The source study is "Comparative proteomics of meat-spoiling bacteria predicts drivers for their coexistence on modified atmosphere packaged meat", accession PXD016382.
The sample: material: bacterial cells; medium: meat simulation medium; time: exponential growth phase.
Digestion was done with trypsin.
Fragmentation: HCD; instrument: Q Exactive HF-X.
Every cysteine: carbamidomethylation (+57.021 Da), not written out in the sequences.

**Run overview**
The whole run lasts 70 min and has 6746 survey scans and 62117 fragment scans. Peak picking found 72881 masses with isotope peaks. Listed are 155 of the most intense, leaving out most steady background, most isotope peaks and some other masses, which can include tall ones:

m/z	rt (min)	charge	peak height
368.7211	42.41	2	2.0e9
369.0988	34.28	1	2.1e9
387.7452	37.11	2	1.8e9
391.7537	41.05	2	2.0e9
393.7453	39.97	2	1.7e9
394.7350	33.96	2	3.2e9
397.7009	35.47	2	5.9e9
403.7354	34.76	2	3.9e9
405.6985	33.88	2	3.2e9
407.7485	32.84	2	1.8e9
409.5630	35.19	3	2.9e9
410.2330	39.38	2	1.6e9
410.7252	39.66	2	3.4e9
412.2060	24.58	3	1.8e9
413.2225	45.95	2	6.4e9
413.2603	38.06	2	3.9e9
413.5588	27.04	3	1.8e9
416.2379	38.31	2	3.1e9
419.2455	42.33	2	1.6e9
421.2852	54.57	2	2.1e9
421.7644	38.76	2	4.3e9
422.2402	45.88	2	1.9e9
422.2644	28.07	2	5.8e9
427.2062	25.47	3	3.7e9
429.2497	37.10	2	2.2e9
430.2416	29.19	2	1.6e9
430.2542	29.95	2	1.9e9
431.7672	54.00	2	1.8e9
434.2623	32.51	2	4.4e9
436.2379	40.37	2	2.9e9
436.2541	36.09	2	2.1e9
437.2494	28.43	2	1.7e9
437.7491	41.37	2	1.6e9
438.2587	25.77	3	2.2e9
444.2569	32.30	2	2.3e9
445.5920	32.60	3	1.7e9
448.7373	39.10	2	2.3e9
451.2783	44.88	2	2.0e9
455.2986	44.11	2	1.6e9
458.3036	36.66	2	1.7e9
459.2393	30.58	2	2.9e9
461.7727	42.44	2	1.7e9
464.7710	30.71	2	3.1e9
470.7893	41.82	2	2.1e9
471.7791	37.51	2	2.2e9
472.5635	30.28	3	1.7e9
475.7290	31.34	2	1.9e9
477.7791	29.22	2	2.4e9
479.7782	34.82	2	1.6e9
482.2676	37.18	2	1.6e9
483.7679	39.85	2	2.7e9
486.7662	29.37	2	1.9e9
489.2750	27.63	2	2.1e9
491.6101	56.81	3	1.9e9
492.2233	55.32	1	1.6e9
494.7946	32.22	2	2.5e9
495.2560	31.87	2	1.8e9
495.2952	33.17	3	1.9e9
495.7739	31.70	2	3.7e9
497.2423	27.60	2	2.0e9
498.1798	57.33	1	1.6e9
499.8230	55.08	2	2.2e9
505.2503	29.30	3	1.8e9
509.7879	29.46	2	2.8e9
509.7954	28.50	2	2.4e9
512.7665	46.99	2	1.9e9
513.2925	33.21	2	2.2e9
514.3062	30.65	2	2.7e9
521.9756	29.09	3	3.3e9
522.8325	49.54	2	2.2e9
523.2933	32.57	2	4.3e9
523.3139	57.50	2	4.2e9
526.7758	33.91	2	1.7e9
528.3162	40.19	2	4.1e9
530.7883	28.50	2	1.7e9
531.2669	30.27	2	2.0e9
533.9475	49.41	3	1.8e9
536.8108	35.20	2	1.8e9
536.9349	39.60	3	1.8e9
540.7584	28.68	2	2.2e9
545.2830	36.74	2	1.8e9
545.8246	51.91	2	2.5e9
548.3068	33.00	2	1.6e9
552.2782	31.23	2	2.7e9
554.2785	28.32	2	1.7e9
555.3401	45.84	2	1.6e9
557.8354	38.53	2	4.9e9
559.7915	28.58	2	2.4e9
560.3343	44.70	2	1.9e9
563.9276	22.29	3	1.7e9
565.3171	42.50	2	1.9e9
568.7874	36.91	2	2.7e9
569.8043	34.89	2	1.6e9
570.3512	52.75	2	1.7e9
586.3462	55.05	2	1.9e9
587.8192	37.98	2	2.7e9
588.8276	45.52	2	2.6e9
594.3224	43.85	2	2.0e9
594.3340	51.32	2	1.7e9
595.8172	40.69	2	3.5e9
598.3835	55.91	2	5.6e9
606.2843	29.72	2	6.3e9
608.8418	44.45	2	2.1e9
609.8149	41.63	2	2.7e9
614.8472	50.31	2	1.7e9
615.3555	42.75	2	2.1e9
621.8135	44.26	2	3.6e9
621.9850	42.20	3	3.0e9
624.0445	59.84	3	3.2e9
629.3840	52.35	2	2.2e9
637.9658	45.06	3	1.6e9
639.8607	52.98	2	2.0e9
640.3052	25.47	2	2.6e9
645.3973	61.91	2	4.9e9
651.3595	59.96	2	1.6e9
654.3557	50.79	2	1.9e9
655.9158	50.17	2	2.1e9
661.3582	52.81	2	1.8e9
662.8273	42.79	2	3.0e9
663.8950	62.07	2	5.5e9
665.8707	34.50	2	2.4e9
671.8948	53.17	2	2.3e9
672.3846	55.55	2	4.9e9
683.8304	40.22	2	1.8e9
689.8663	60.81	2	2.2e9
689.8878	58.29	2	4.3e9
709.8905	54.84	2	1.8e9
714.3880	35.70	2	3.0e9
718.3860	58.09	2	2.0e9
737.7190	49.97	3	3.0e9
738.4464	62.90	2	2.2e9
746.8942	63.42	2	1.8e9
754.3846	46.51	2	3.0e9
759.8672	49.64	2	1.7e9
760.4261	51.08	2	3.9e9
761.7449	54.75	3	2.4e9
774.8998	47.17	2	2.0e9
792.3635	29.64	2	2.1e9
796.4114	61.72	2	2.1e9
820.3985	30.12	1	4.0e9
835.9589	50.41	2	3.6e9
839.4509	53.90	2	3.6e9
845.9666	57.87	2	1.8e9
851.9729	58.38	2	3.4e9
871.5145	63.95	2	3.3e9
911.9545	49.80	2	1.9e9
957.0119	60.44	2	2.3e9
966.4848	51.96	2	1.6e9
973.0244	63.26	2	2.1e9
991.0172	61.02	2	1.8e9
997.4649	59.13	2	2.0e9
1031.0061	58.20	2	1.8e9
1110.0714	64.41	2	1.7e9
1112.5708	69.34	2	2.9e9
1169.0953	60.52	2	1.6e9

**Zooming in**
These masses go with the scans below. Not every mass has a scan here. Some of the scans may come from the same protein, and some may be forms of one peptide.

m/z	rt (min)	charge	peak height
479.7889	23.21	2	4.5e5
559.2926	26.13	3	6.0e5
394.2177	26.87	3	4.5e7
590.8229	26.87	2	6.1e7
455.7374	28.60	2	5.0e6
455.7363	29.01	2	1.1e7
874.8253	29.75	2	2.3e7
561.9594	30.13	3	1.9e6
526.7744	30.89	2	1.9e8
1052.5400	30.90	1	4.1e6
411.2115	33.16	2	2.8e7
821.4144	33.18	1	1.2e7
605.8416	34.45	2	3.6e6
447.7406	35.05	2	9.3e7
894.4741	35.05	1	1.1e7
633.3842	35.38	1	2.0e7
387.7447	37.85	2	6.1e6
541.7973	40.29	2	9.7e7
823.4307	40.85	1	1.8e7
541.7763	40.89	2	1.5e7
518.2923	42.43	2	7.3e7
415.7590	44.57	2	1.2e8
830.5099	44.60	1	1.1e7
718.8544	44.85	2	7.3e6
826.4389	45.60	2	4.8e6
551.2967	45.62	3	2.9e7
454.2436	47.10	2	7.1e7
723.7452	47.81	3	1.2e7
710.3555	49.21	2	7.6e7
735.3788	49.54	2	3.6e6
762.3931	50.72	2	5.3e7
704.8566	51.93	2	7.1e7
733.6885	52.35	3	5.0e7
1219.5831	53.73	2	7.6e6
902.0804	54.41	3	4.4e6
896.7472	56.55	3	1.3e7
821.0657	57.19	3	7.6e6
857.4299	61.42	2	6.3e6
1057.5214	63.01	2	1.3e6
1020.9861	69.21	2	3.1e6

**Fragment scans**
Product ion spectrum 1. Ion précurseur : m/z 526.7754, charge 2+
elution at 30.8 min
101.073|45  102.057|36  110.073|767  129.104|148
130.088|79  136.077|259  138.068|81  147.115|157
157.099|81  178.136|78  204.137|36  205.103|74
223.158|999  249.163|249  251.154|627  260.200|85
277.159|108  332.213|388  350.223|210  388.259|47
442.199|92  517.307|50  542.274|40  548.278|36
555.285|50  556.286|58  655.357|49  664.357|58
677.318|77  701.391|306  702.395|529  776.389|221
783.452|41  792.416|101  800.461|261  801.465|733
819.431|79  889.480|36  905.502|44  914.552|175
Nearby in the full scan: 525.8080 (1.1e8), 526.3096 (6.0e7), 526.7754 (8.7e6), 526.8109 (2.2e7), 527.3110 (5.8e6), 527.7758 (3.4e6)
Plausible peptides: {"YLVEQTDGK": "99%"}
Protein: Glutathione peroxidase (CKN69_00690, A0A2R7ZY97)
Interpreted peaks: 147.12 [y1]; 204.14 [y2]; 548.28 [y5]; 677.32 [y6]; 776.39 [y7]; 889.48 [y8]; 277.16 [b2]; 129.10 [y1-H2O]; 130.09 [y1-NH3]; 249.16 [a2]; 101.07 [immonium Q]; 102.06 [immonium E]; 136.08 [immonium Y]
Probable second peptide in the scan: HIVPSEQLK/2 at m/z 525.81, with 251.15 [b2]; 260.20 [y2]; 350.22 [b3]; 388.26 [y3]; 517.31 [y4]; 701.39 [y6]; 800.46 [y7]

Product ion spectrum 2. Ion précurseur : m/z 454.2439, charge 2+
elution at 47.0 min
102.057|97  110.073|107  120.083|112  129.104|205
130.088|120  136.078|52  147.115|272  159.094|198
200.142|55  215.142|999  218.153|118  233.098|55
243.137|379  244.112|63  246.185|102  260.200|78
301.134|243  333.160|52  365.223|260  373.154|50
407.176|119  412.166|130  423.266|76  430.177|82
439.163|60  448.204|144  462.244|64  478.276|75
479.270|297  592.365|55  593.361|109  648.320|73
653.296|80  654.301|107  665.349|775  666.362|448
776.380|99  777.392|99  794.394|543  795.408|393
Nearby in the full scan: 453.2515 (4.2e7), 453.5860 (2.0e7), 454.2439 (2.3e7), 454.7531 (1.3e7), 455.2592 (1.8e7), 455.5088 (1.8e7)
Plausible peptides: {"IEWNFAK": "99%"}
Protein: Glutathione peroxidase (CKN69_00690, A0A2R7ZY97)
Interpreted peaks: 147.12 [y1]; 218.15 [y2]; 365.22 [y3]; 479.27 [y4]; 665.35 [y5]; 794.39 [y6]; 243.14 [b2]; 129.10 [y1-H2O]; 130.09 [y1-NH3]; 200.14 [y2-H2O]; 462.24 [y4-NH3]; 648.32 [y5-NH3]; 776.38 [y6-H2O]; 215.14 [a2]; 301.13 [int WN]; 333.16 [int NFA]; 412.17 [int EWN-H2O]; 430.18 [int EWN]; 448.20 [int WNF]; 102.06 [immonium E]; 120.08 [immonium F]; 159.09 [immonium W]

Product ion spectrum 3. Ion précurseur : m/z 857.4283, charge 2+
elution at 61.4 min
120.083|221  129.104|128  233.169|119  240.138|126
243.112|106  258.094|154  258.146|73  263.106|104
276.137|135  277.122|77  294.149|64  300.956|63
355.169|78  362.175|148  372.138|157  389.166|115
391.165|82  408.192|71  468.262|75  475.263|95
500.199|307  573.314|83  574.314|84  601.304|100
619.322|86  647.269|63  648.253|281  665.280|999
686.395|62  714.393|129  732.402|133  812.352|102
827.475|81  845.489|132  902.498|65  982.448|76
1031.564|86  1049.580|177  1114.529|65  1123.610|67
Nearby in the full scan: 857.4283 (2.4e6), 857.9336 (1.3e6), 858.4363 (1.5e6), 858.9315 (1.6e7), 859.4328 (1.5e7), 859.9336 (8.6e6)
Plausible peptides: {"EKDFVILGFPCNQF": "99%"}
Protein: Glutathione peroxidase (CKN69_00690, A0A2R7ZY97)
Interpreted peaks: 294.15 [y2]; 408.19 [y3]; 665.28 [y5]; 812.35 [y6]; 982.45 [y8]; 258.15 [b2]; 619.32 [b5]; 732.40 [b6]; 845.49 [b7]; 1049.58 [b9]; 276.14 [y2-H2O]; 277.12 [y2-NH3]; 391.17 [y3-NH3]; 648.25 [y5-NH3]; 240.14 [b2-H2O]; 355.17 [b3-H2O]; 601.30 [b5-H2O]; 714.39 [b6-H2O]; 827.48 [b7-H2O]; 1031.56 [b9-H2O]; 243.11 [int NQ]; 258.09 [int PC]; 263.11 [int DF]; 362.18 [int DFV]; 372.14 [int PCN]; 475.26 [int DFVI]; 500.20 [int PCNQ]; 120.08 [immonium F]

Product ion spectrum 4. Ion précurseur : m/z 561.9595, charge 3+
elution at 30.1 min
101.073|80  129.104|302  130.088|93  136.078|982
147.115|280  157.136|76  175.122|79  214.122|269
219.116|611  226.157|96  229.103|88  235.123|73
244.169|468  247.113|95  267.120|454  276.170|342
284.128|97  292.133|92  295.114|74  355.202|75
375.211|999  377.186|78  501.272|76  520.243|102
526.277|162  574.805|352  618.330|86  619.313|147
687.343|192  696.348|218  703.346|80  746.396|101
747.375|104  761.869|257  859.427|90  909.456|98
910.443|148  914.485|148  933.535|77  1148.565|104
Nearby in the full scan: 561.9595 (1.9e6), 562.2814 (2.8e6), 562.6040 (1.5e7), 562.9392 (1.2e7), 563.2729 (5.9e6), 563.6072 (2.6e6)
Plausible peptides: {"KTSQITSAM(ox)QM(ox)VAGAK": "60%"}
Protein: ATP synthase gamma chain (atpG, A0AAW8R6J2), if the peptide is right
Interpreted peaks: 147.12 [y1]; 746.40 [b7]; 130.09 [y1-NH3]; 703.35 [y7-NH3]; 214.12 [b4-H2O^2]; 696.35 [b13-H2O^2]

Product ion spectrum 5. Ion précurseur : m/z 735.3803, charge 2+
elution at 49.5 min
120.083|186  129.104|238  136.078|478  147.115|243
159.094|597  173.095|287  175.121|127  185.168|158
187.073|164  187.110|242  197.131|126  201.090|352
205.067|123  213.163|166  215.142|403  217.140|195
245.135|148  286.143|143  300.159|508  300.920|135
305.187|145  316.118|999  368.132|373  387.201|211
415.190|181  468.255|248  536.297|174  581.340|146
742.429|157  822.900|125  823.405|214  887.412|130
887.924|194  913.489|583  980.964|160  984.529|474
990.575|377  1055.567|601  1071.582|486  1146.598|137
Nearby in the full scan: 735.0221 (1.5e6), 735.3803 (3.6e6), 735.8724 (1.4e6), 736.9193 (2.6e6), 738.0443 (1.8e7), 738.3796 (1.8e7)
Plausible peptides: {"AEDVAAGFQIYASK": "99%"}
Protein: ATP synthase gamma chain (atpG, A0AAW8R6J2)
Interpreted peaks: 147.12 [y1]; 305.19 [y3]; 468.26 [y4]; 581.34 [y5]; 913.49 [y8]; 984.53 [y9]; 1055.57 [y10]; 201.09 [b2]; 316.12 [b3]; 415.19 [b4]; 129.10 [y1-H2O]; 173.10 [a2]; 286.14 [int DVA]; 120.08 [immonium F]; 136.08 [immonium Y]

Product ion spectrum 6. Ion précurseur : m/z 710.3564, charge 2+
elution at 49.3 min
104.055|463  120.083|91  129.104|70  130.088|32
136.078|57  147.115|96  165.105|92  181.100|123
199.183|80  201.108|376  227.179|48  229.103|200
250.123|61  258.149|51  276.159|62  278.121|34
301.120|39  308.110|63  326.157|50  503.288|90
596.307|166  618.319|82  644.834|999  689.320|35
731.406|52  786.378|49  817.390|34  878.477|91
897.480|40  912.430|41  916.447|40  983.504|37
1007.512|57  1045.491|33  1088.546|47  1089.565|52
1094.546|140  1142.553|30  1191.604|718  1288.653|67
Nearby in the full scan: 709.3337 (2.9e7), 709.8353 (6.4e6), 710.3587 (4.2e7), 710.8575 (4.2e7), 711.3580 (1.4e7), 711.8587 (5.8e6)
Plausible peptides: {"MPPSEFIDQVEK": "99%"}
Protein: Glutathione peroxidase (CKN69_00690, A0A2R7ZY97)
Interpreted peaks: 147.12 [y1]; 276.16 [y2]; 503.29 [y4]; 618.32 [y5]; 731.41 [y6]; 878.48 [y7]; 1007.51 [y8]; 1094.55 [y9]; 1191.60 [y10]; 596.31 [y10^2]; 1288.65 [y11]; 644.83 [y11^2]; 229.10 [b2]; 326.16 [b3]; 1045.49 [b9]; 129.10 [y1-H2O]; 130.09 [y1-NH3]; 258.15 [y2-H2O]; 201.11 [a2]; 689.32 [int PSEFID]; 104.06 [immonium M]; 120.08 [immonium F]

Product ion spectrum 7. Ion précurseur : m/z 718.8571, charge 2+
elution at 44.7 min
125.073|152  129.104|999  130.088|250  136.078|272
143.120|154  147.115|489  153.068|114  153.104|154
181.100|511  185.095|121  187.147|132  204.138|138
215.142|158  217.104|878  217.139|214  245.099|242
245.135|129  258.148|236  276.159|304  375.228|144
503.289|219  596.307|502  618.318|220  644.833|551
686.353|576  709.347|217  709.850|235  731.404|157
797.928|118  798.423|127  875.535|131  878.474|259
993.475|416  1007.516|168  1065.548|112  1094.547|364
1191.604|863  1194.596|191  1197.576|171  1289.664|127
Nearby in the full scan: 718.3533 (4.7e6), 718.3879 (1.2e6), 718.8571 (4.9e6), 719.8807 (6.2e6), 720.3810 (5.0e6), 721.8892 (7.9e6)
Plausible peptides: {"M(ox)PPSEFIDQVEK via the M+1 peak": "99%"}
Protein: Glutathione peroxidase (CKN69_00690, A0A2R7ZY97)
Interpreted peaks: 147.12 [y1]; 276.16 [y2]; 375.23 [y3]; 503.29 [y4]; 618.32 [y5]; 731.40 [y6]; 878.47 [y7]; 1007.52 [y8]; 1094.55 [y9]; 1191.60 [y10]; 596.31 [y10^2]; 644.83 [y11^2]; 245.10 [b2]; 129.10 [y1-H2O]; 130.09 [y1-NH3]; 258.15 [y2-H2O]; 181.10 [b2-CH4SO]; 217.10 [a2]; 686.35 [prec-CH4SO^2]; 709.35 [prec-H2O^2]; 185.10 [int PS]; 709.85 [prec-H2O^2 M+1]

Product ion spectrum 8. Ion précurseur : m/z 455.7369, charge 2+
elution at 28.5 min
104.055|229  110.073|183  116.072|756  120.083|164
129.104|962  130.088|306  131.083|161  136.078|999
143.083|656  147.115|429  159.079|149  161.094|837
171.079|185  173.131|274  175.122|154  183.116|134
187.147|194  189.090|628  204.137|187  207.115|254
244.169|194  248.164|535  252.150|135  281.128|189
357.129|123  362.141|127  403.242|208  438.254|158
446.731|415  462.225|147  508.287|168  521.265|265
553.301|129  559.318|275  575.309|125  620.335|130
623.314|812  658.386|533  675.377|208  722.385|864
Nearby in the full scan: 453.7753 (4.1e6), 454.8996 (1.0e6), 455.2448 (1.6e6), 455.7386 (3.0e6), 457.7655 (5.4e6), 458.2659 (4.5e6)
Plausible peptides: {"STVDM(ox)ITK": "99%"}
Protein: ATP synthase gamma chain (atpG, A0AAW8R6J2)
Interpreted peaks: 147.12 [y1]; 248.16 [y2]; 508.29 [y4]; 623.31 [y5]; 722.39 [y6]; 189.09 [b2]; 129.10 [y1-H2O]; 130.09 [y1-NH3]; 559.32 [y5-CH4SO]; 658.39 [y6-CH4SO]; 171.08 [b2-H2O]; 161.09 [a2]; 446.73 [prec-H2O^2]; 362.14 [int VDM(ox)]; 104.06 [immonium M]

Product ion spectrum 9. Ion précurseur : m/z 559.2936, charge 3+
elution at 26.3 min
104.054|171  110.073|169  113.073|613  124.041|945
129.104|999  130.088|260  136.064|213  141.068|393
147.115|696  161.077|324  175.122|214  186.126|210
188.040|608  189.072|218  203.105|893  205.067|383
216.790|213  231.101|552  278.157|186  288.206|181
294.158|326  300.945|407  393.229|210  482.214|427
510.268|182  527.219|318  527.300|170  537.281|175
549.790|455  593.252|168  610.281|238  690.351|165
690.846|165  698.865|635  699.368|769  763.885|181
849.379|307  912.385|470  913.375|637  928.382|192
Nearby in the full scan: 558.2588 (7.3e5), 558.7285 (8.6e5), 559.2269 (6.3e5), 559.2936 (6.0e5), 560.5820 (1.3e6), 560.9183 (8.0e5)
Plausible peptides: unidentified

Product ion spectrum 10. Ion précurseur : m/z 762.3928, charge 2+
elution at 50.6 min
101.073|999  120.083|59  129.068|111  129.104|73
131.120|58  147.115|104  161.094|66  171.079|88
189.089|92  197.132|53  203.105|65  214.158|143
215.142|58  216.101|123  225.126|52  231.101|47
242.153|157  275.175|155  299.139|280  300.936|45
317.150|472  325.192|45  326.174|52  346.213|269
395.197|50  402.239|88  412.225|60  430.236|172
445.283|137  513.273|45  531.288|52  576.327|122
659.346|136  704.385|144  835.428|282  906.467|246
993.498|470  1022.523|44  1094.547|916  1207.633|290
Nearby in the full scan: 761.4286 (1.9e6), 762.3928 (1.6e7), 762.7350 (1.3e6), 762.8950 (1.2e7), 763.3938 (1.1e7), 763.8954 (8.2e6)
Plausible peptides: {"TSQITSAMQMVAGAK": "99%"}
Protein: ATP synthase gamma chain (atpG, A0AAW8R6J2)
Interpreted peaks: 147.12 [y1]; 275.18 [y3]; 346.21 [y4]; 445.28 [y5]; 576.33 [y6]; 704.39 [y7]; 835.43 [y8]; 906.47 [y9]; 993.50 [y10]; 1094.55 [y11]; 1207.63 [y12]; 189.09 [b2]; 317.15 [b3]; 430.24 [b4]; 531.29 [b5]; 129.10 [y1-H2O]; 659.35 [y13-H2O^2]; 171.08 [b2-H2O]; 299.14 [b3-H2O]; 412.23 [b4-H2O]; 513.27 [b5-H2O]; 161.09 [a2]; 402.24 [a4]; 129.07 [int AG]; 197.13 [int IT-H2O]; 214.16 [int QI-CO]; 215.14 [int IT]; 216.10 [int SQ]; 242.15 [int QI]; 101.07 [immonium Q]

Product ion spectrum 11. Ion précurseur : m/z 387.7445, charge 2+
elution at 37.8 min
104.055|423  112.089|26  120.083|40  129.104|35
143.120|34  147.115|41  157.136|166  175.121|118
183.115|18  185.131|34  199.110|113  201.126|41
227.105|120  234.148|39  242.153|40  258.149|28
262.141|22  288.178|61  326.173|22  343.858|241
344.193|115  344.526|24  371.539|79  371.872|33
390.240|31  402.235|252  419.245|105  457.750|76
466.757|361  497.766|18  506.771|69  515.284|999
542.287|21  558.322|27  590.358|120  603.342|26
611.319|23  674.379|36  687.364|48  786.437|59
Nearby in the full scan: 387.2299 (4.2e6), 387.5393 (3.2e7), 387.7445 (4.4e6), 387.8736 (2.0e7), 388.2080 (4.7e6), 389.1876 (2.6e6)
Plausible peptides: {"AISLGVSK": "35%"}
Protein: Fructose-1,6-bisphosphate aldolase, class II (fba, A0A2R7ZQQ4), if the peptide is right
Interpreted peaks: 147.12 [y1]; 234.15 [y2]; 390.24 [y4]; 590.36 [y6]; 185.13 [b2]; 129.10 [y1-H2O]; 157.14 [a2]

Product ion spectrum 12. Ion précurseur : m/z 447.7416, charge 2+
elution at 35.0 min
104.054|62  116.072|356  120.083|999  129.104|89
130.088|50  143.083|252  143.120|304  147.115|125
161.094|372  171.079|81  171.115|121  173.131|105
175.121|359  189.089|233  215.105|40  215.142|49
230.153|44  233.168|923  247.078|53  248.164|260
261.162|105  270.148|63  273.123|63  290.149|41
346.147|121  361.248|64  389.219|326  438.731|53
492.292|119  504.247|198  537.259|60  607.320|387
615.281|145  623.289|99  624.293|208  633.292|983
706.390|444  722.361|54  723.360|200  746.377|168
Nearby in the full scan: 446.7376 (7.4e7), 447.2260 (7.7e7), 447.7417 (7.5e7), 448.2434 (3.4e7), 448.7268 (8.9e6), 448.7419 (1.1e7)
Against scan 8, the neutral mass is about 15.99 Da lighter. The peaks in common include that scan's b2, y1 and y2. Shifted by that mass: scan 8's y4 to 492.29, y5 to 607.32, y6 to 706.39.
Plausible peptides: {"STVDMITK": "99%"}
Protein: ATP synthase gamma chain (atpG, A0AAW8R6J2)
Interpreted peaks: 147.12 [y1]; 248.16 [y2]; 361.25 [y3]; 492.29 [y4]; 607.32 [y5]; 706.39 [y6]; 189.09 [b2]; 129.10 [y1-H2O]; 130.09 [y1-NH3]; 230.15 [y2-H2O]; 171.08 [b2-H2O]; 270.15 [b3-H2O]; 161.09 [a2]; 438.73 [prec-H2O^2]; 346.15 [int VDM]; 104.05 [immonium M]

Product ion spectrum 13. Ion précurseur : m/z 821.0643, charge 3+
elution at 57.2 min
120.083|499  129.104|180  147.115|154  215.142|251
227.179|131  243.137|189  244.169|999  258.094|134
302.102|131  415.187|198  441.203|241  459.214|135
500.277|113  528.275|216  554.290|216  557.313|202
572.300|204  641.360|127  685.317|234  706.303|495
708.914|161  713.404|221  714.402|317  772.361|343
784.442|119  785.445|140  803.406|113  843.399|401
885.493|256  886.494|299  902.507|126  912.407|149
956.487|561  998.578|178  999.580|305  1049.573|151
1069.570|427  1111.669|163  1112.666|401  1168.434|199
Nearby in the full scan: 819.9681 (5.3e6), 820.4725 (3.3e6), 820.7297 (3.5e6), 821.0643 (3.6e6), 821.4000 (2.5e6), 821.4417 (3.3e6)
Plausible peptides: {"EKDFVILGFPCNQFM(ox)MQDPK via the M+1 peak": "45%", "EKDFVILGFPCNQFMM(ox)QDPK via the M+1 peak": "40%"}
Protein: Glutathione peroxidase (CKN69_00690, A0A2R7ZY97)
Interpreted peaks, assuming the first: 147.12 [y1]; 244.17 [y2]; 912.41 [y7]; 706.30 [y11^2]; 902.51 [b8]; 1049.57 [b9]; 129.10 [y1-H2O]; 120.08 [immonium F]

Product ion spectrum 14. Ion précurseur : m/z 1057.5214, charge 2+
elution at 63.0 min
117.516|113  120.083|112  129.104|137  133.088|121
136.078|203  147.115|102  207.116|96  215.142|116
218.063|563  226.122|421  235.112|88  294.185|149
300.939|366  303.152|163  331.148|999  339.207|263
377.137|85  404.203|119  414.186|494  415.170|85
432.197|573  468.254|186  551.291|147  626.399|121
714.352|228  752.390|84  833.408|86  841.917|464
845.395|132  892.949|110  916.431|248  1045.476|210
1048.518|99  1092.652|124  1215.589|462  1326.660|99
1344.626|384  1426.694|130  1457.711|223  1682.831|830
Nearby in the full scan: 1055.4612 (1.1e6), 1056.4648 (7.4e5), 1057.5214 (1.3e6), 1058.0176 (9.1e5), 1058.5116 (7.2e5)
Plausible peptides: {"CGLTPQLEGLEAMYEQFK": "90%"}
Protein: Glutathione peroxidase (CKN69_00690, A0A2R7ZY97)
Interpreted peaks: 147.12 [y1]; 294.19 [y2]; 551.29 [y4]; 714.35 [y5]; 845.40 [y6]; 916.43 [y7]; 1045.48 [y8]; 1215.59 [y10]; 1344.63 [y11]; 1457.71 [y12]; 1682.83 [y14]; 841.92 [y14^2]; 218.06 [b2]; 331.15 [b3]; 432.20 [b4]; 129.10 [y1-H2O]; 833.41 [y14-NH3^2]; 414.19 [b4-H2O]; 752.39 [b7-H2O]; 303.15 [a3]; 404.20 [a4]; 1048.52 [prec-H2O^2]; 215.14 [int LT]; 226.12 [int PQ]; 339.21 [int PQL]; 468.25 [int PQLE]; 120.08 [immonium F]; 136.08 [immonium Y]

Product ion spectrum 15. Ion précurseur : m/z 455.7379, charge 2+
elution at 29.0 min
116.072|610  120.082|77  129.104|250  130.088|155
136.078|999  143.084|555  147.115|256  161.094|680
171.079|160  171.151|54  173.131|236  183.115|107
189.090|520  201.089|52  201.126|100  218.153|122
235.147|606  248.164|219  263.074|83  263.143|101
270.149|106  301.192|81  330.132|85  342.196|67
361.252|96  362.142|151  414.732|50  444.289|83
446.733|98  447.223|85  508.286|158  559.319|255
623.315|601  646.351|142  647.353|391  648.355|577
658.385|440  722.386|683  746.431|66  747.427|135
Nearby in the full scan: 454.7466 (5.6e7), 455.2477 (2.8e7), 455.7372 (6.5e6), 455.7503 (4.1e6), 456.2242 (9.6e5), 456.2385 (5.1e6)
The same precursor as scan 8 and at about the same time. The peaks in common include scan 8's b2, y1, y2, y4, y5 and y6.
Plausible peptides: {"STVDM(ox)ITK": "99%"}
Protein: ATP synthase gamma chain (atpG, A0AAW8R6J2)
Interpreted peaks: 147.12 [y1]; 248.16 [y2]; 361.25 [y3]; 508.29 [y4]; 623.32 [y5]; 722.39 [y6]; 189.09 [b2]; 129.10 [y1-H2O]; 130.09 [y1-NH3]; 444.29 [y4-CH4SO]; 559.32 [y5-CH4SO]; 658.39 [y6-CH4SO]; 171.08 [b2-H2O]; 270.15 [b3-H2O]; 161.09 [a2]; 446.73 [prec-H2O^2]; 447.22 [prec-NH3^2]; 362.14 [int VDM(ox)]

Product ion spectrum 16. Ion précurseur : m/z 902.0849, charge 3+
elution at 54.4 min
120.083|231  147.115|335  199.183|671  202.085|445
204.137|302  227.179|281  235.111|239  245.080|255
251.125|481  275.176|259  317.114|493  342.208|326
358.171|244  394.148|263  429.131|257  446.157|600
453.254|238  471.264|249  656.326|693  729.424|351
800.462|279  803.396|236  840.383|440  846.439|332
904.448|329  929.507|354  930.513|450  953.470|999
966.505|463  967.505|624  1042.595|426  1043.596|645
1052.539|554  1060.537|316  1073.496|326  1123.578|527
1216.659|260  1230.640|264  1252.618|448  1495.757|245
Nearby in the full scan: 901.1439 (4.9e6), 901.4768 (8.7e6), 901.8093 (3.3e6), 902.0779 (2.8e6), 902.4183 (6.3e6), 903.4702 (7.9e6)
Plausible peptides: {"SNDEIMEFCQLNYGVTFPM(ox)HQK": "90%"}
Protein: Glutathione peroxidase (CKN69_00690, A0A2R7ZY97)
Interpreted peaks: 147.12 [y1]; 275.18 [y2]; 656.33 [y5]; 803.40 [y6]; 904.45 [y7]; 1060.54 [y9]; 1073.50 [y17^2]; 202.09 [b2]; 317.11 [b3]; 446.16 [b4]; 429.13 [b4-NH3]; 120.08 [immonium F]
Probable second peptide in the scan: MFDSAEAVIEDSYAAGK/2 at m/z 902.43, with 204.14 [y2]; 394.15 [b3]; 840.38 [y8]; 953.47 [y9]; 1052.54 [y10]; 1123.58 [y11]; 1252.62 [y12]

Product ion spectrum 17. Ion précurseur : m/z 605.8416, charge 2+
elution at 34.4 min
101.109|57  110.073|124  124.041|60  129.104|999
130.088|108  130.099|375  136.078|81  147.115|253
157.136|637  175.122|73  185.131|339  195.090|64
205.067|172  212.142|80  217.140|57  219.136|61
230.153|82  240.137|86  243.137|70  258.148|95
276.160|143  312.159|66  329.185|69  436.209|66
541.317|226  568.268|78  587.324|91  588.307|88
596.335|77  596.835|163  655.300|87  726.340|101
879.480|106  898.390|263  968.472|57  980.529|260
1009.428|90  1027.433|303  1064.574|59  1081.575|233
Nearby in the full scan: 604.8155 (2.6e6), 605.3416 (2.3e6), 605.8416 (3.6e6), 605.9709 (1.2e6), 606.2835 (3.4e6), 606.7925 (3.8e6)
Plausible peptides: {"KTTGSNSLVFR via the M+1 peak": "85%"}
Interpreted peaks: 175.12 [y1]; 879.48 [y8]; 980.53 [y9]; 1081.58 [y10]; 230.15 [b2]; 212.14 [b2-H2O]; 101.11 [a1]; 596.34 [prec-H2O^2]; 596.84 [prec-H2O^2 M+1]
Probable second peptide in the scan: ALEGDASYEEK/2 at m/z 606.28, with 147.12 [y1]; 185.13 [b2]; 276.16 [y2]; 568.27 [y4]; 655.30 [y5]; 726.34 [y6]; 898.39 [y8]; 1027.43 [y9]

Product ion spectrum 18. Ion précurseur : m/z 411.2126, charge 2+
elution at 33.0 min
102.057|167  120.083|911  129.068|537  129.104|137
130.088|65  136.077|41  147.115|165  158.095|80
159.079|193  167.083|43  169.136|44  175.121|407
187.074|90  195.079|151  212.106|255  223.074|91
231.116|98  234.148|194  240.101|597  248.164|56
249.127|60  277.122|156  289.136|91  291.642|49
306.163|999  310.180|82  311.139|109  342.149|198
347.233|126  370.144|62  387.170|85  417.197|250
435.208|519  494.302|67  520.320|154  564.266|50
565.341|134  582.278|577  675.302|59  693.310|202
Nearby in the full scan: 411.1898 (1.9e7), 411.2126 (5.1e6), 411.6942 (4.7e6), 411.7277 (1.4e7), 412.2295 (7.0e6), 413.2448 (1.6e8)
Plausible peptides: {"DADPLYK": "90%"}
Protein: Glutathione peroxidase (CKN69_00690, A0A2R7ZY97)
Interpreted peaks: 147.12 [y1]; 310.18 [y2]; 520.32 [y4]; 187.07 [b2]; 675.30 [b6]; 129.10 [y1-H2O]; 130.09 [y1-NH3]; 159.08 [a2]; 136.08 [immonium Y]

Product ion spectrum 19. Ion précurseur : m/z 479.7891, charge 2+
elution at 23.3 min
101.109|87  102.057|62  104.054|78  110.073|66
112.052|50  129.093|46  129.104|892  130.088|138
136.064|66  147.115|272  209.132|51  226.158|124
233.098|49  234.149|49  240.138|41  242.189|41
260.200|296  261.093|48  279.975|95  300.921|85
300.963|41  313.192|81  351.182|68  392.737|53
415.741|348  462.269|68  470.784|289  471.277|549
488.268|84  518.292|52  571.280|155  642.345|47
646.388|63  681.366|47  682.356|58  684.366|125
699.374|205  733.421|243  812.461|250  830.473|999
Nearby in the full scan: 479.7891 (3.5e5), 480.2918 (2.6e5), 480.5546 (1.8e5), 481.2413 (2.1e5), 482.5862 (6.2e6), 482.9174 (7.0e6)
Plausible peptides: {"KAAVEAEIK": "40%", "QALKEELK": "20%"}
Interpreted peaks, assuming the first: 147.12 [y1]; 260.20 [y2]; 830.47 [y8]; 415.74 [y8^2]; 699.37 [b7]; 812.46 [b8]; 129.10 [y1-H2O]; 130.09 [y1-NH3]; 242.19 [y2-H2O]; 681.37 [b7-H2O]; 682.36 [b7-NH3]; 101.11 [a1]; 470.78 [prec-H2O^2]; 471.28 [prec-NH3^2]; 102.06 [immonium E]

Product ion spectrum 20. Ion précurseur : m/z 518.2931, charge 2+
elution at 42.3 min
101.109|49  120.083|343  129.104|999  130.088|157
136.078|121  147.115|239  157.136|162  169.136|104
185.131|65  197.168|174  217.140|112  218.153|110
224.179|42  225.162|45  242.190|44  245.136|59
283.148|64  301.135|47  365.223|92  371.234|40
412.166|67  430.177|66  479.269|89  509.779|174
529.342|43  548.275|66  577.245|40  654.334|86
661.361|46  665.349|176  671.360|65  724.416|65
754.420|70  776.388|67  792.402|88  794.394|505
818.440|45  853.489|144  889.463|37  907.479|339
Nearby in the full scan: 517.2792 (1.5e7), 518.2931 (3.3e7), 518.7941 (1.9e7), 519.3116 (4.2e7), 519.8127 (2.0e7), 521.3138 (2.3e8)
Relative to scan 2, the neutral mass is about 128.10 Da heavier. Shared peaks include scan 2's y1, y2, y3, y4, y5 and y6. Moved by the same mass: scan 2's b2 to 371.23 (b3 here).
Plausible peptides: {"KIEWNFAK": "99%"}
Protein: Glutathione peroxidase (CKN69_00690, A0A2R7ZY97)
Interpreted peaks: 147.12 [y1]; 218.15 [y2]; 365.22 [y3]; 479.27 [y4]; 665.35 [y5]; 794.39 [y6]; 907.48 [y7]; 242.19 [b2]; 371.23 [b3]; 671.36 [b5]; 889.46 [b7]; 129.10 [y1-H2O]; 130.09 [y1-NH3]; 776.39 [y6-H2O]; 224.18 [b2-H2O]; 225.16 [b2-NH3]; 654.33 [b5-NH3]; 101.11 [a1]; 509.78 [prec-NH3^2]; 301.14 [int WN]; 412.17 [int EWN-H2O]; 430.18 [int EWN]; 577.25 [int EWNF]; 120.08 [immonium F]

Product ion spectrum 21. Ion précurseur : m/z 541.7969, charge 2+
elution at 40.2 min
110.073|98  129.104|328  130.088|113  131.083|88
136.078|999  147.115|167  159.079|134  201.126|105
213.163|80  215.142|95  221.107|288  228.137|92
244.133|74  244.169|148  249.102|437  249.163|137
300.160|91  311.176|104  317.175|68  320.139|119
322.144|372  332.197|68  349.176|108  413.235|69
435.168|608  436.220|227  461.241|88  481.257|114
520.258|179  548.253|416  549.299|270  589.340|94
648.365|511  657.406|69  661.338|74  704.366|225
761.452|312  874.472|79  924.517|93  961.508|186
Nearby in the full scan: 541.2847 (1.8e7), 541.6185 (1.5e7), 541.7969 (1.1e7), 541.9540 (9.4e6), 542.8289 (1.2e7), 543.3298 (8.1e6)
Plausible peptides: {"TGYIVISSDK": "99%"}
Protein: ATP synthase gamma chain (atpG, A0AAW8R6J2)
Interpreted peaks: 147.12 [y1]; 349.18 [y3]; 549.30 [y5]; 648.37 [y6]; 761.45 [y7]; 924.52 [y8]; 159.08 [b2]; 322.14 [b3]; 129.10 [y1-H2O]; 130.09 [y1-NH3]; 244.13 [y2-H2O]; 131.08 [a2]; 201.13 [int IS]; 213.16 [int IV]; 136.08 [immonium Y]

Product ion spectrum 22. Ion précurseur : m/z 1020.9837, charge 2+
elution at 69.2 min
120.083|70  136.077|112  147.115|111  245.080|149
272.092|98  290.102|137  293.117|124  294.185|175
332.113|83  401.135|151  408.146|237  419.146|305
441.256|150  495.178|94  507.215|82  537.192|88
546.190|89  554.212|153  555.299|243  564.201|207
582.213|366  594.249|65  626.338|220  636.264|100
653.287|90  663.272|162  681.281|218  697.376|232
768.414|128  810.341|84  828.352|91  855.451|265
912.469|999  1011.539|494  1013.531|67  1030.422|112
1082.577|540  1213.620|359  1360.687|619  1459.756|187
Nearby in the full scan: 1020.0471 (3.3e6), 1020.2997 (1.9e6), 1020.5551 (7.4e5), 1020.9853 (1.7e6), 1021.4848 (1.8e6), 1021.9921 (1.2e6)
Plausible peptides: {"SSDEYVFMAVGSAAANFFK": "99%"}
Protein: ATP synthase gamma chain (atpG, A0AAW8R6J2)
Interpreted peaks: 147.12 [y1]; 294.19 [y2]; 441.26 [y3]; 555.30 [y4]; 626.34 [y5]; 697.38 [y6]; 768.41 [y7]; 855.45 [y8]; 912.47 [y9]; 1011.54 [y10]; 1082.58 [y11]; 1213.62 [y12]; 1360.69 [y13]; 1459.76 [y14]; 290.10 [b3]; 419.15 [b4]; 582.21 [b5]; 681.28 [b6]; 828.35 [b7]; 272.09 [b3-H2O]; 401.14 [b4-H2O]; 564.20 [b5-H2O]; 663.27 [b6-H2O]; 810.34 [b7-H2O]; 554.21 [a5]; 653.29 [a6]; 245.08 [int DE]; 293.12 [int EY]; 332.11 [int SDE]; 408.15 [int DEY]; 495.18 [int SDEY]; 507.22 [int DEYV]; 120.08 [immonium F]; 136.08 [immonium Y]

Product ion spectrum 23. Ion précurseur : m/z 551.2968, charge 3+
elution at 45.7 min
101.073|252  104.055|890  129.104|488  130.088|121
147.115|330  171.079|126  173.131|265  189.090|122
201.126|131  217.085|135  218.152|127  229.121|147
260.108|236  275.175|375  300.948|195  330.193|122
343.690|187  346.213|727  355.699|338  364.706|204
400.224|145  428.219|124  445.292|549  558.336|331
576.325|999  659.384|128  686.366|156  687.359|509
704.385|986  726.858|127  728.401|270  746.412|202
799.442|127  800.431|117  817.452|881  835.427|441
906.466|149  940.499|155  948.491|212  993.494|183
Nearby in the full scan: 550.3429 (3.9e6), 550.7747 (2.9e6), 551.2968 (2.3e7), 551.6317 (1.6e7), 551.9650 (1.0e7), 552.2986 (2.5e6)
Against scan 10, this peptide measures about 128.10 Da heavier. Recurring here: that scan's y1, y3, y4, y6, y7, y8, y9 and y10. Moved by the same mass: scan 10's b4 to 558.34 (b5 here), b5 to 659.38 (b6 here).
Plausible peptides: {"KTSQITSAMQMVAGAK": "99%"}
Protein: ATP synthase gamma chain (atpG, A0AAW8R6J2)
Interpreted peaks: 147.12 [y1]; 218.15 [y2]; 275.18 [y3]; 346.21 [y4]; 576.33 [y6]; 704.39 [y7]; 835.43 [y8]; 906.47 [y9]; 993.49 [y10]; 558.34 [b5]; 659.38 [b6]; 330.19 [b6^2]; 746.41 [b7]; 817.45 [b8]; 948.49 [b9]; 129.10 [y1-H2O]; 130.09 [y1-NH3]; 201.13 [y2-NH3]; 687.36 [y7-NH3]; 428.22 [b4-NH3]; 728.40 [b7-H2O]; 364.71 [b7-H2O^2]; 799.44 [b8-H2O]; 800.43 [b8-NH3]; 400.22 [b8-H2O^2]; 171.08 [int TS-H2O]; 189.09 [int TS]; 260.11 [int MQ]; 101.07 [immonium Q]; 104.06 [immonium M]

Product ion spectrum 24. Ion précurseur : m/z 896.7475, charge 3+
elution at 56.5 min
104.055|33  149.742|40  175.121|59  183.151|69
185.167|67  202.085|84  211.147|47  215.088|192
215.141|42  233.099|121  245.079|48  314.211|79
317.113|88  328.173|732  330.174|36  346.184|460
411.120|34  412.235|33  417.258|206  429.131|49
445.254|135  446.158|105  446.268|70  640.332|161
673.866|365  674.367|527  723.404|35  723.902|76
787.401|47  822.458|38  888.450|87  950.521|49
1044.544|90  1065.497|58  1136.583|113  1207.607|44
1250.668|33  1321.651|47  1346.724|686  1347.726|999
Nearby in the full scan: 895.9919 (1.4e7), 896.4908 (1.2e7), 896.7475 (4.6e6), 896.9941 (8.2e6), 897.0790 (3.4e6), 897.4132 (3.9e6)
Against scan 16, this peptide measures about 16.01 Da lighter. The peaks in common include that scan's b2, b3 and b4. Shifted by that mass, divided by the ion's charge: scan 16's y6 to 787.40, y7 to 888.45, y9 to 1044.54, y17^2 to 1065.50.
Plausible peptides: {"SNDEIMEFCQLNYGVTFPMHQK": "90%"}
Protein: Glutathione peroxidase (CKN69_00690, A0A2R7ZY97)
Interpreted peaks: 412.24 [y3]; 640.33 [y5]; 787.40 [y6]; 888.45 [y7]; 1044.54 [y9]; 1207.61 [y10]; 1321.65 [y11]; 1065.50 [y17^2]; 202.09 [b2]; 317.11 [b3]; 446.16 [b4]; 429.13 [b4-NH3]; 104.06 [immonium M]
Probable second peptide in the scan: MTLVPLGEQYNVTGIR/2 at m/z 895.99, with 175.12 [y1]; 233.10 [b2]; 346.18 [b3]; 445.25 [b4]; 822.46 [y7]; 950.52 [y8]; 1136.58 [y10]; 1346.72 [y12]

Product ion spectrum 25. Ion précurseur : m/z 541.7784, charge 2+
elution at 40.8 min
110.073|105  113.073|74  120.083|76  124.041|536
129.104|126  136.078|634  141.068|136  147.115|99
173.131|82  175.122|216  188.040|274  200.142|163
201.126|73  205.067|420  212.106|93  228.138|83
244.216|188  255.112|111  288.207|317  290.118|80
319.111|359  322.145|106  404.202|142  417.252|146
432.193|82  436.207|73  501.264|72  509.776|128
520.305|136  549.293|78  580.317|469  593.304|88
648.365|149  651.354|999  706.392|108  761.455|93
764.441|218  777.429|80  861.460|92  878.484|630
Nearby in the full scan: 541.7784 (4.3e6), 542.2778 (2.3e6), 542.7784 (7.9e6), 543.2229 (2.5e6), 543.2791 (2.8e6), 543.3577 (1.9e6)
Plausible peptides: {"GM(ox)NLAYELR": "99%"}
Protein: ATP synthase gamma chain (atpG, A0AAW8R6J2)
Interpreted peaks: 175.12 [y1]; 288.21 [y2]; 417.25 [y3]; 580.32 [y4]; 651.35 [y5]; 764.44 [y6]; 878.48 [y7]; 205.07 [b2]; 319.11 [b3]; 432.19 [b4]; 861.46 [y7-NH3]; 141.07 [b2-CH4SO]; 255.11 [b3-CH4SO]; 404.20 [a4]; 509.78 [prec-CH4SO^2]; 200.14 [int NL-CO]; 228.14 [int NL]; 136.08 [immonium Y]
Probable second peptide in the scan: TGYIVISSDK/2 at m/z 541.80, with 147.12 [y1]; 322.15 [b3]; 436.21 [y4]; 549.29 [y5]; 648.37 [y6]; 761.46 [y7]

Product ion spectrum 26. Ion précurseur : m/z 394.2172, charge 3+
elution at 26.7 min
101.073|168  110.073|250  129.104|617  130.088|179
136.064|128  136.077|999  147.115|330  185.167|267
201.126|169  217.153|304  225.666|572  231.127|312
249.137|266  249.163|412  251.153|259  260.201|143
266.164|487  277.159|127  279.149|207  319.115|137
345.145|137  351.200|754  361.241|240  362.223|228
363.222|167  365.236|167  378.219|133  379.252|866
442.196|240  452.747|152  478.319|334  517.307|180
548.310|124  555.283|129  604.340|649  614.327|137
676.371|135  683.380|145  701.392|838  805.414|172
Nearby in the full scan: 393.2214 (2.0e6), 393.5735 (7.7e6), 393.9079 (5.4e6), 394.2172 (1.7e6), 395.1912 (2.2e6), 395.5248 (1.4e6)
Compared with scan 1, the neutral mass is about 128.09 Da heavier. Recurring here: scan 1's b2 and y1. Shifted by that mass: that scan's y5 to 676.37 (y6 here), y6 to 805.41 (y7 here).
Plausible peptides: {"YLVEQTDGKK": "99%"}
Protein: Glutathione peroxidase (CKN69_00690, A0A2R7ZY97)
Interpreted peaks: 147.12 [y1]; 548.31 [y5]; 676.37 [y6]; 805.41 [y7]; 452.75 [y8^2]; 277.16 [b2]; 129.10 [y1-H2O]; 130.09 [y1-NH3]; 249.16 [a2]; 345.15 [int QTD]; 101.07 [immonium Q]; 136.08 [immonium Y]
Probable second peptide in the scan: KHIVPSEQLK/3 at m/z 393.57, with 260.20 [y2]; 266.16 [b2]; 379.25 [b3]; 478.32 [b4]; 517.31 [y4]; 604.34 [y5]; 701.39 [y6]

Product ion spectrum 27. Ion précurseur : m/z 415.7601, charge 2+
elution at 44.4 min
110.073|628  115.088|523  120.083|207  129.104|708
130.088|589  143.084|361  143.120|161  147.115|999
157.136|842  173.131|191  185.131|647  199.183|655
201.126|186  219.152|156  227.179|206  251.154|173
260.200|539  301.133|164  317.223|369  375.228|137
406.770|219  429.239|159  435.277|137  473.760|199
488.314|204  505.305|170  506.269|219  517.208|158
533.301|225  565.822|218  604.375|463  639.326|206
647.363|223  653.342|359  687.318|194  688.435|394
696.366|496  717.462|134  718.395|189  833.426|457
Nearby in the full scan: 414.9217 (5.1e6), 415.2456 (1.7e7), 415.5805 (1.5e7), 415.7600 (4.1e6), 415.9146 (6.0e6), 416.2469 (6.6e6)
Plausible peptides: {"AASLIDIK": "99%"}
Protein: ATP synthase gamma chain (atpG, A0AAW8R6J2)
Interpreted peaks: 147.12 [y1]; 260.20 [y2]; 375.23 [y3]; 488.31 [y4]; 688.44 [y6]; 143.08 [b2]; 129.10 [y1-H2O]; 130.09 [y1-NH3]; 115.09 [a2]; 429.24 [int SLID]

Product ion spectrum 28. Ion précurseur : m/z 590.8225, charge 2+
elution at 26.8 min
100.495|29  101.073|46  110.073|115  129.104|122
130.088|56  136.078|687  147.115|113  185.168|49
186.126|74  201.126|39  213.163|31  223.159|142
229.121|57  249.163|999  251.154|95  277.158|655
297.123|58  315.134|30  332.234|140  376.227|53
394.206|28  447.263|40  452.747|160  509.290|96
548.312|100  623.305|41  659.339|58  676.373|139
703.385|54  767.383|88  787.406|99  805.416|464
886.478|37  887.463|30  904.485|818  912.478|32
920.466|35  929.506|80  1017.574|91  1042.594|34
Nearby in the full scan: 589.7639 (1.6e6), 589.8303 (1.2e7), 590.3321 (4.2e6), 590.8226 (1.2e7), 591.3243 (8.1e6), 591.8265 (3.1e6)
The same neutral mass as scan 26, at another charge and at about the same time. Shared peaks include that scan's b2, y1, y5, y6, y7 and y8^2.
Plausible peptides: {"YLVEQTDGKK": "99%"}
Protein: Glutathione peroxidase (CKN69_00690, A0A2R7ZY97)
Interpreted peaks: 147.12 [y1]; 332.23 [y3]; 447.26 [y4]; 548.31 [y5]; 676.37 [y6]; 805.42 [y7]; 904.49 [y8]; 452.75 [y8^2]; 1017.57 [y9]; 509.29 [y9^2]; 277.16 [b2]; 376.23 [b3]; 129.10 [y1-H2O]; 130.09 [y1-NH3]; 659.34 [y6-NH3]; 787.41 [y7-H2O]; 394.21 [y7-H2O^2]; 886.48 [y8-H2O]; 887.46 [y8-NH3]; 249.16 [a2]; 185.17 [int LV-CO]; 186.13 [int GK]; 201.13 [int VE-CO]; 213.16 [int LV]; 229.12 [int VE]; 101.07 [immonium Q]; 136.08 [immonium Y]

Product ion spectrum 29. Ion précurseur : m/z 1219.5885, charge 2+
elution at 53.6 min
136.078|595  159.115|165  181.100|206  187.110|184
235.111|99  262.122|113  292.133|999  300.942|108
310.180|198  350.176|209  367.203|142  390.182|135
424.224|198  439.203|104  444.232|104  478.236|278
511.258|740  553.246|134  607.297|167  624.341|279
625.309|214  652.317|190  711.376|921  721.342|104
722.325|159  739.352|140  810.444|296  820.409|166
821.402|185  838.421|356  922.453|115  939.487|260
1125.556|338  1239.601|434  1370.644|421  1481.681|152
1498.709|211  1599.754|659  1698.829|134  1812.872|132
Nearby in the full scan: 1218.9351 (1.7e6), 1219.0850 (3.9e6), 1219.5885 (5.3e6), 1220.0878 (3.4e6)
Plausible peptides: {"SVYQFNVTQMNGEEVSLSNYK via the M+1 peak": "99%"}
Protein: Glutathione peroxidase (CKN69_00690, A0A2R7ZY97)
Interpreted peaks: 310.18 [y2]; 424.22 [y3]; 511.26 [y4]; 624.34 [y5]; 711.38 [y6]; 810.44 [y7]; 939.49 [y8]; 1125.56 [y10]; 1239.60 [y11]; 1370.64 [y12]; 1498.71 [y13]; 1599.75 [y14]; 1698.83 [y15]; 1812.87 [y16]; 187.11 [b2]; 350.18 [b3]; 478.24 [b4]; 625.31 [b5]; 739.35 [b6]; 838.42 [b7]; 1481.68 [y13-NH3]; 607.30 [b5-H2O]; 721.34 [b6-H2O]; 722.33 [b6-NH3]; 820.41 [b7-H2O]; 821.40 [b7-NH3]; 159.12 [a2]; 262.12 [int FN]; 292.13 [int YQ]; 390.18 [int QFN]; 439.20 [int YQF]; 553.25 [int YQFN]; 136.08 [immonium Y]

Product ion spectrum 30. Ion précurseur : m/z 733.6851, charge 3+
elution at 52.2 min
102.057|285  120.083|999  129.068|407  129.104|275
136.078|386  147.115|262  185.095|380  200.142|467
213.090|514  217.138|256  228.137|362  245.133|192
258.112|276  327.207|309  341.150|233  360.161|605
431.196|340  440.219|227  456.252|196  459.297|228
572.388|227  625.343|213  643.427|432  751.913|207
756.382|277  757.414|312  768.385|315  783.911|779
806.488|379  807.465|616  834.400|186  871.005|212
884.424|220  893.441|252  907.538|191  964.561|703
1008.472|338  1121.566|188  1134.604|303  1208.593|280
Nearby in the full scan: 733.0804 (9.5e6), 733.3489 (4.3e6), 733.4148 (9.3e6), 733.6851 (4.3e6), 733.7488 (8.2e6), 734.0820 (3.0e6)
Plausible peptides: no confident match

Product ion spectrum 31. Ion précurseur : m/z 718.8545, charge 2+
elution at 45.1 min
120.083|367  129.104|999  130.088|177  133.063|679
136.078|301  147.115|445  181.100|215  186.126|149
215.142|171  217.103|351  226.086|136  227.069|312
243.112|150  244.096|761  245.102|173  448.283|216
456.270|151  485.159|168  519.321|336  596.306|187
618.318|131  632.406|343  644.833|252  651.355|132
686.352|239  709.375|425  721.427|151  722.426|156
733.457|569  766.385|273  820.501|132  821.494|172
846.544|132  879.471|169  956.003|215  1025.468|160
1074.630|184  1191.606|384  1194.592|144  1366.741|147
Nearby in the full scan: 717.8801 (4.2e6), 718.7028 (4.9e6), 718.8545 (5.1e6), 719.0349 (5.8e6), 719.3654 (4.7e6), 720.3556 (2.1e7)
Plausible peptides: {"M(ox)PPSEFIDQVEK via the M+1 peak": "85%"}
Protein: Glutathione peroxidase (CKN69_00690, A0A2R7ZY97)
Interpreted peaks: 147.12 [y1]; 618.32 [y5]; 1191.61 [y10]; 596.31 [y10^2]; 644.83 [y11^2]; 245.10 [b2]; 129.10 [y1-H2O]; 130.09 [y1-NH3]; 181.10 [b2-CH4SO]; 217.10 [a2]; 686.35 [prec-CH4SO^2]; 120.08 [immonium F]

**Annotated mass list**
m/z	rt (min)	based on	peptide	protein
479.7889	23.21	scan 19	KAAVEAEIK (only a guess)	-
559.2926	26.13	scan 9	no label	-
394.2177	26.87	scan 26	YLVEQTDGKK	Glutathione peroxidase (A0A2R7ZY97)
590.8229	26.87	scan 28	YLVEQTDGKK	Glutathione peroxidase (A0A2R7ZY97)
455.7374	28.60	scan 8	STVDM(ox)ITK	atpG
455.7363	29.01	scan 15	STVDM(ox)ITK	atpG
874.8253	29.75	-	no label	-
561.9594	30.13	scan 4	KTSQITSAM(ox)QM(ox)VAGAK (uncertain)	atpG, if the peptide is right
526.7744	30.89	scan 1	YLVEQTDGK	Glutathione peroxidase (A0A2R7ZY97)
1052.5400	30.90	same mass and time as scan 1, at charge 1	YLVEQTDGK	Glutathione peroxidase (A0A2R7ZY97)
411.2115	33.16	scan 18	DADPLYK	Glutathione peroxidase (A0A2R7ZY97)
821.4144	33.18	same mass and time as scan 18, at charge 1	DADPLYK	Glutathione peroxidase (A0A2R7ZY97)
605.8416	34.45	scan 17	KTTGSNSLVFR via the M+1 peak	-
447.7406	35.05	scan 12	STVDMITK	atpG
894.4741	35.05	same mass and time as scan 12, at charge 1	STVDMITK	atpG
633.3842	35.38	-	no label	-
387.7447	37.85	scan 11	AISLGVSK (only a guess)	fba, if the peptide is right
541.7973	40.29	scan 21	TGYIVISSDK	atpG
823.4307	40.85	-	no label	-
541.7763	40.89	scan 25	GM(ox)NLAYELR	atpG
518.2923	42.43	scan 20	KIEWNFAK	Glutathione peroxidase (A0A2R7ZY97)
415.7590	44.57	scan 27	AASLIDIK	atpG
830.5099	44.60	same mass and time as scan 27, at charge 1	AASLIDIK	atpG
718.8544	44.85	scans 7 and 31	M(ox)PPSEFIDQVEK via the M+1 peak	Glutathione peroxidase (A0A2R7ZY97)
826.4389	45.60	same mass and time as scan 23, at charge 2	KTSQITSAMQMVAGAK	atpG
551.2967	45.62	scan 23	KTSQITSAMQMVAGAK	atpG
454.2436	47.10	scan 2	IEWNFAK	Glutathione peroxidase (A0A2R7ZY97)
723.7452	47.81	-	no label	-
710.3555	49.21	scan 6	MPPSEFIDQVEK	Glutathione peroxidase (A0A2R7ZY97)
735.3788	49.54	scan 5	AEDVAAGFQIYASK	atpG
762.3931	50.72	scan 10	TSQITSAMQMVAGAK	atpG
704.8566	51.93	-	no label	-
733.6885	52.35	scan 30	no label	-
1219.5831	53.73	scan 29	SVYQFNVTQMNGEEVSLSNYK via the M+1 peak	Glutathione peroxidase (A0A2R7ZY97)
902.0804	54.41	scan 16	SNDEIMEFCQLNYGVTFPM(ox)HQK	Glutathione peroxidase (A0A2R7ZY97)
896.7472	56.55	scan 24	SNDEIMEFCQLNYGVTFPMHQK	Glutathione peroxidase (A0A2R7ZY97)
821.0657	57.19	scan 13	EKDFVILGFPCNQFM(ox)MQDPK via the M+1 peak (site uncertain)	Glutathione peroxidase (A0A2R7ZY97)
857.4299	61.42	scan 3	EKDFVILGFPCNQF	Glutathione peroxidase (A0A2R7ZY97)
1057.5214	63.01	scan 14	CGLTPQLEGLEAMYEQFK	Glutathione peroxidase (A0A2R7ZY97)
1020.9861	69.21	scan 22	SSDEYVFMAVGSAAANFFK	atpG

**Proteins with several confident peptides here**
- Scans 1, 2, 3, 6, 7, 13, 14, 16, 18, 20, 24, 26, 28, 29 and 31: 11 peptides of Glutathione peroxidase (CKN69_00690, A0A2R7ZY97). These scans cover residues 2-22, 35-94, 101-124 and 141-152 of its 156 residues.
- Scans 5, 8, 10, 12, 15, 21, 22, 23, 25 and 27: 8 peptides of ATP synthase gamma chain (atpG, A0AAW8R6J2). These scans cover residues 2-9, 17-32, 36-49, 93-102, 115-122, 126-144 and 147-155 of its 305 residues. Scan 4 may belong here too.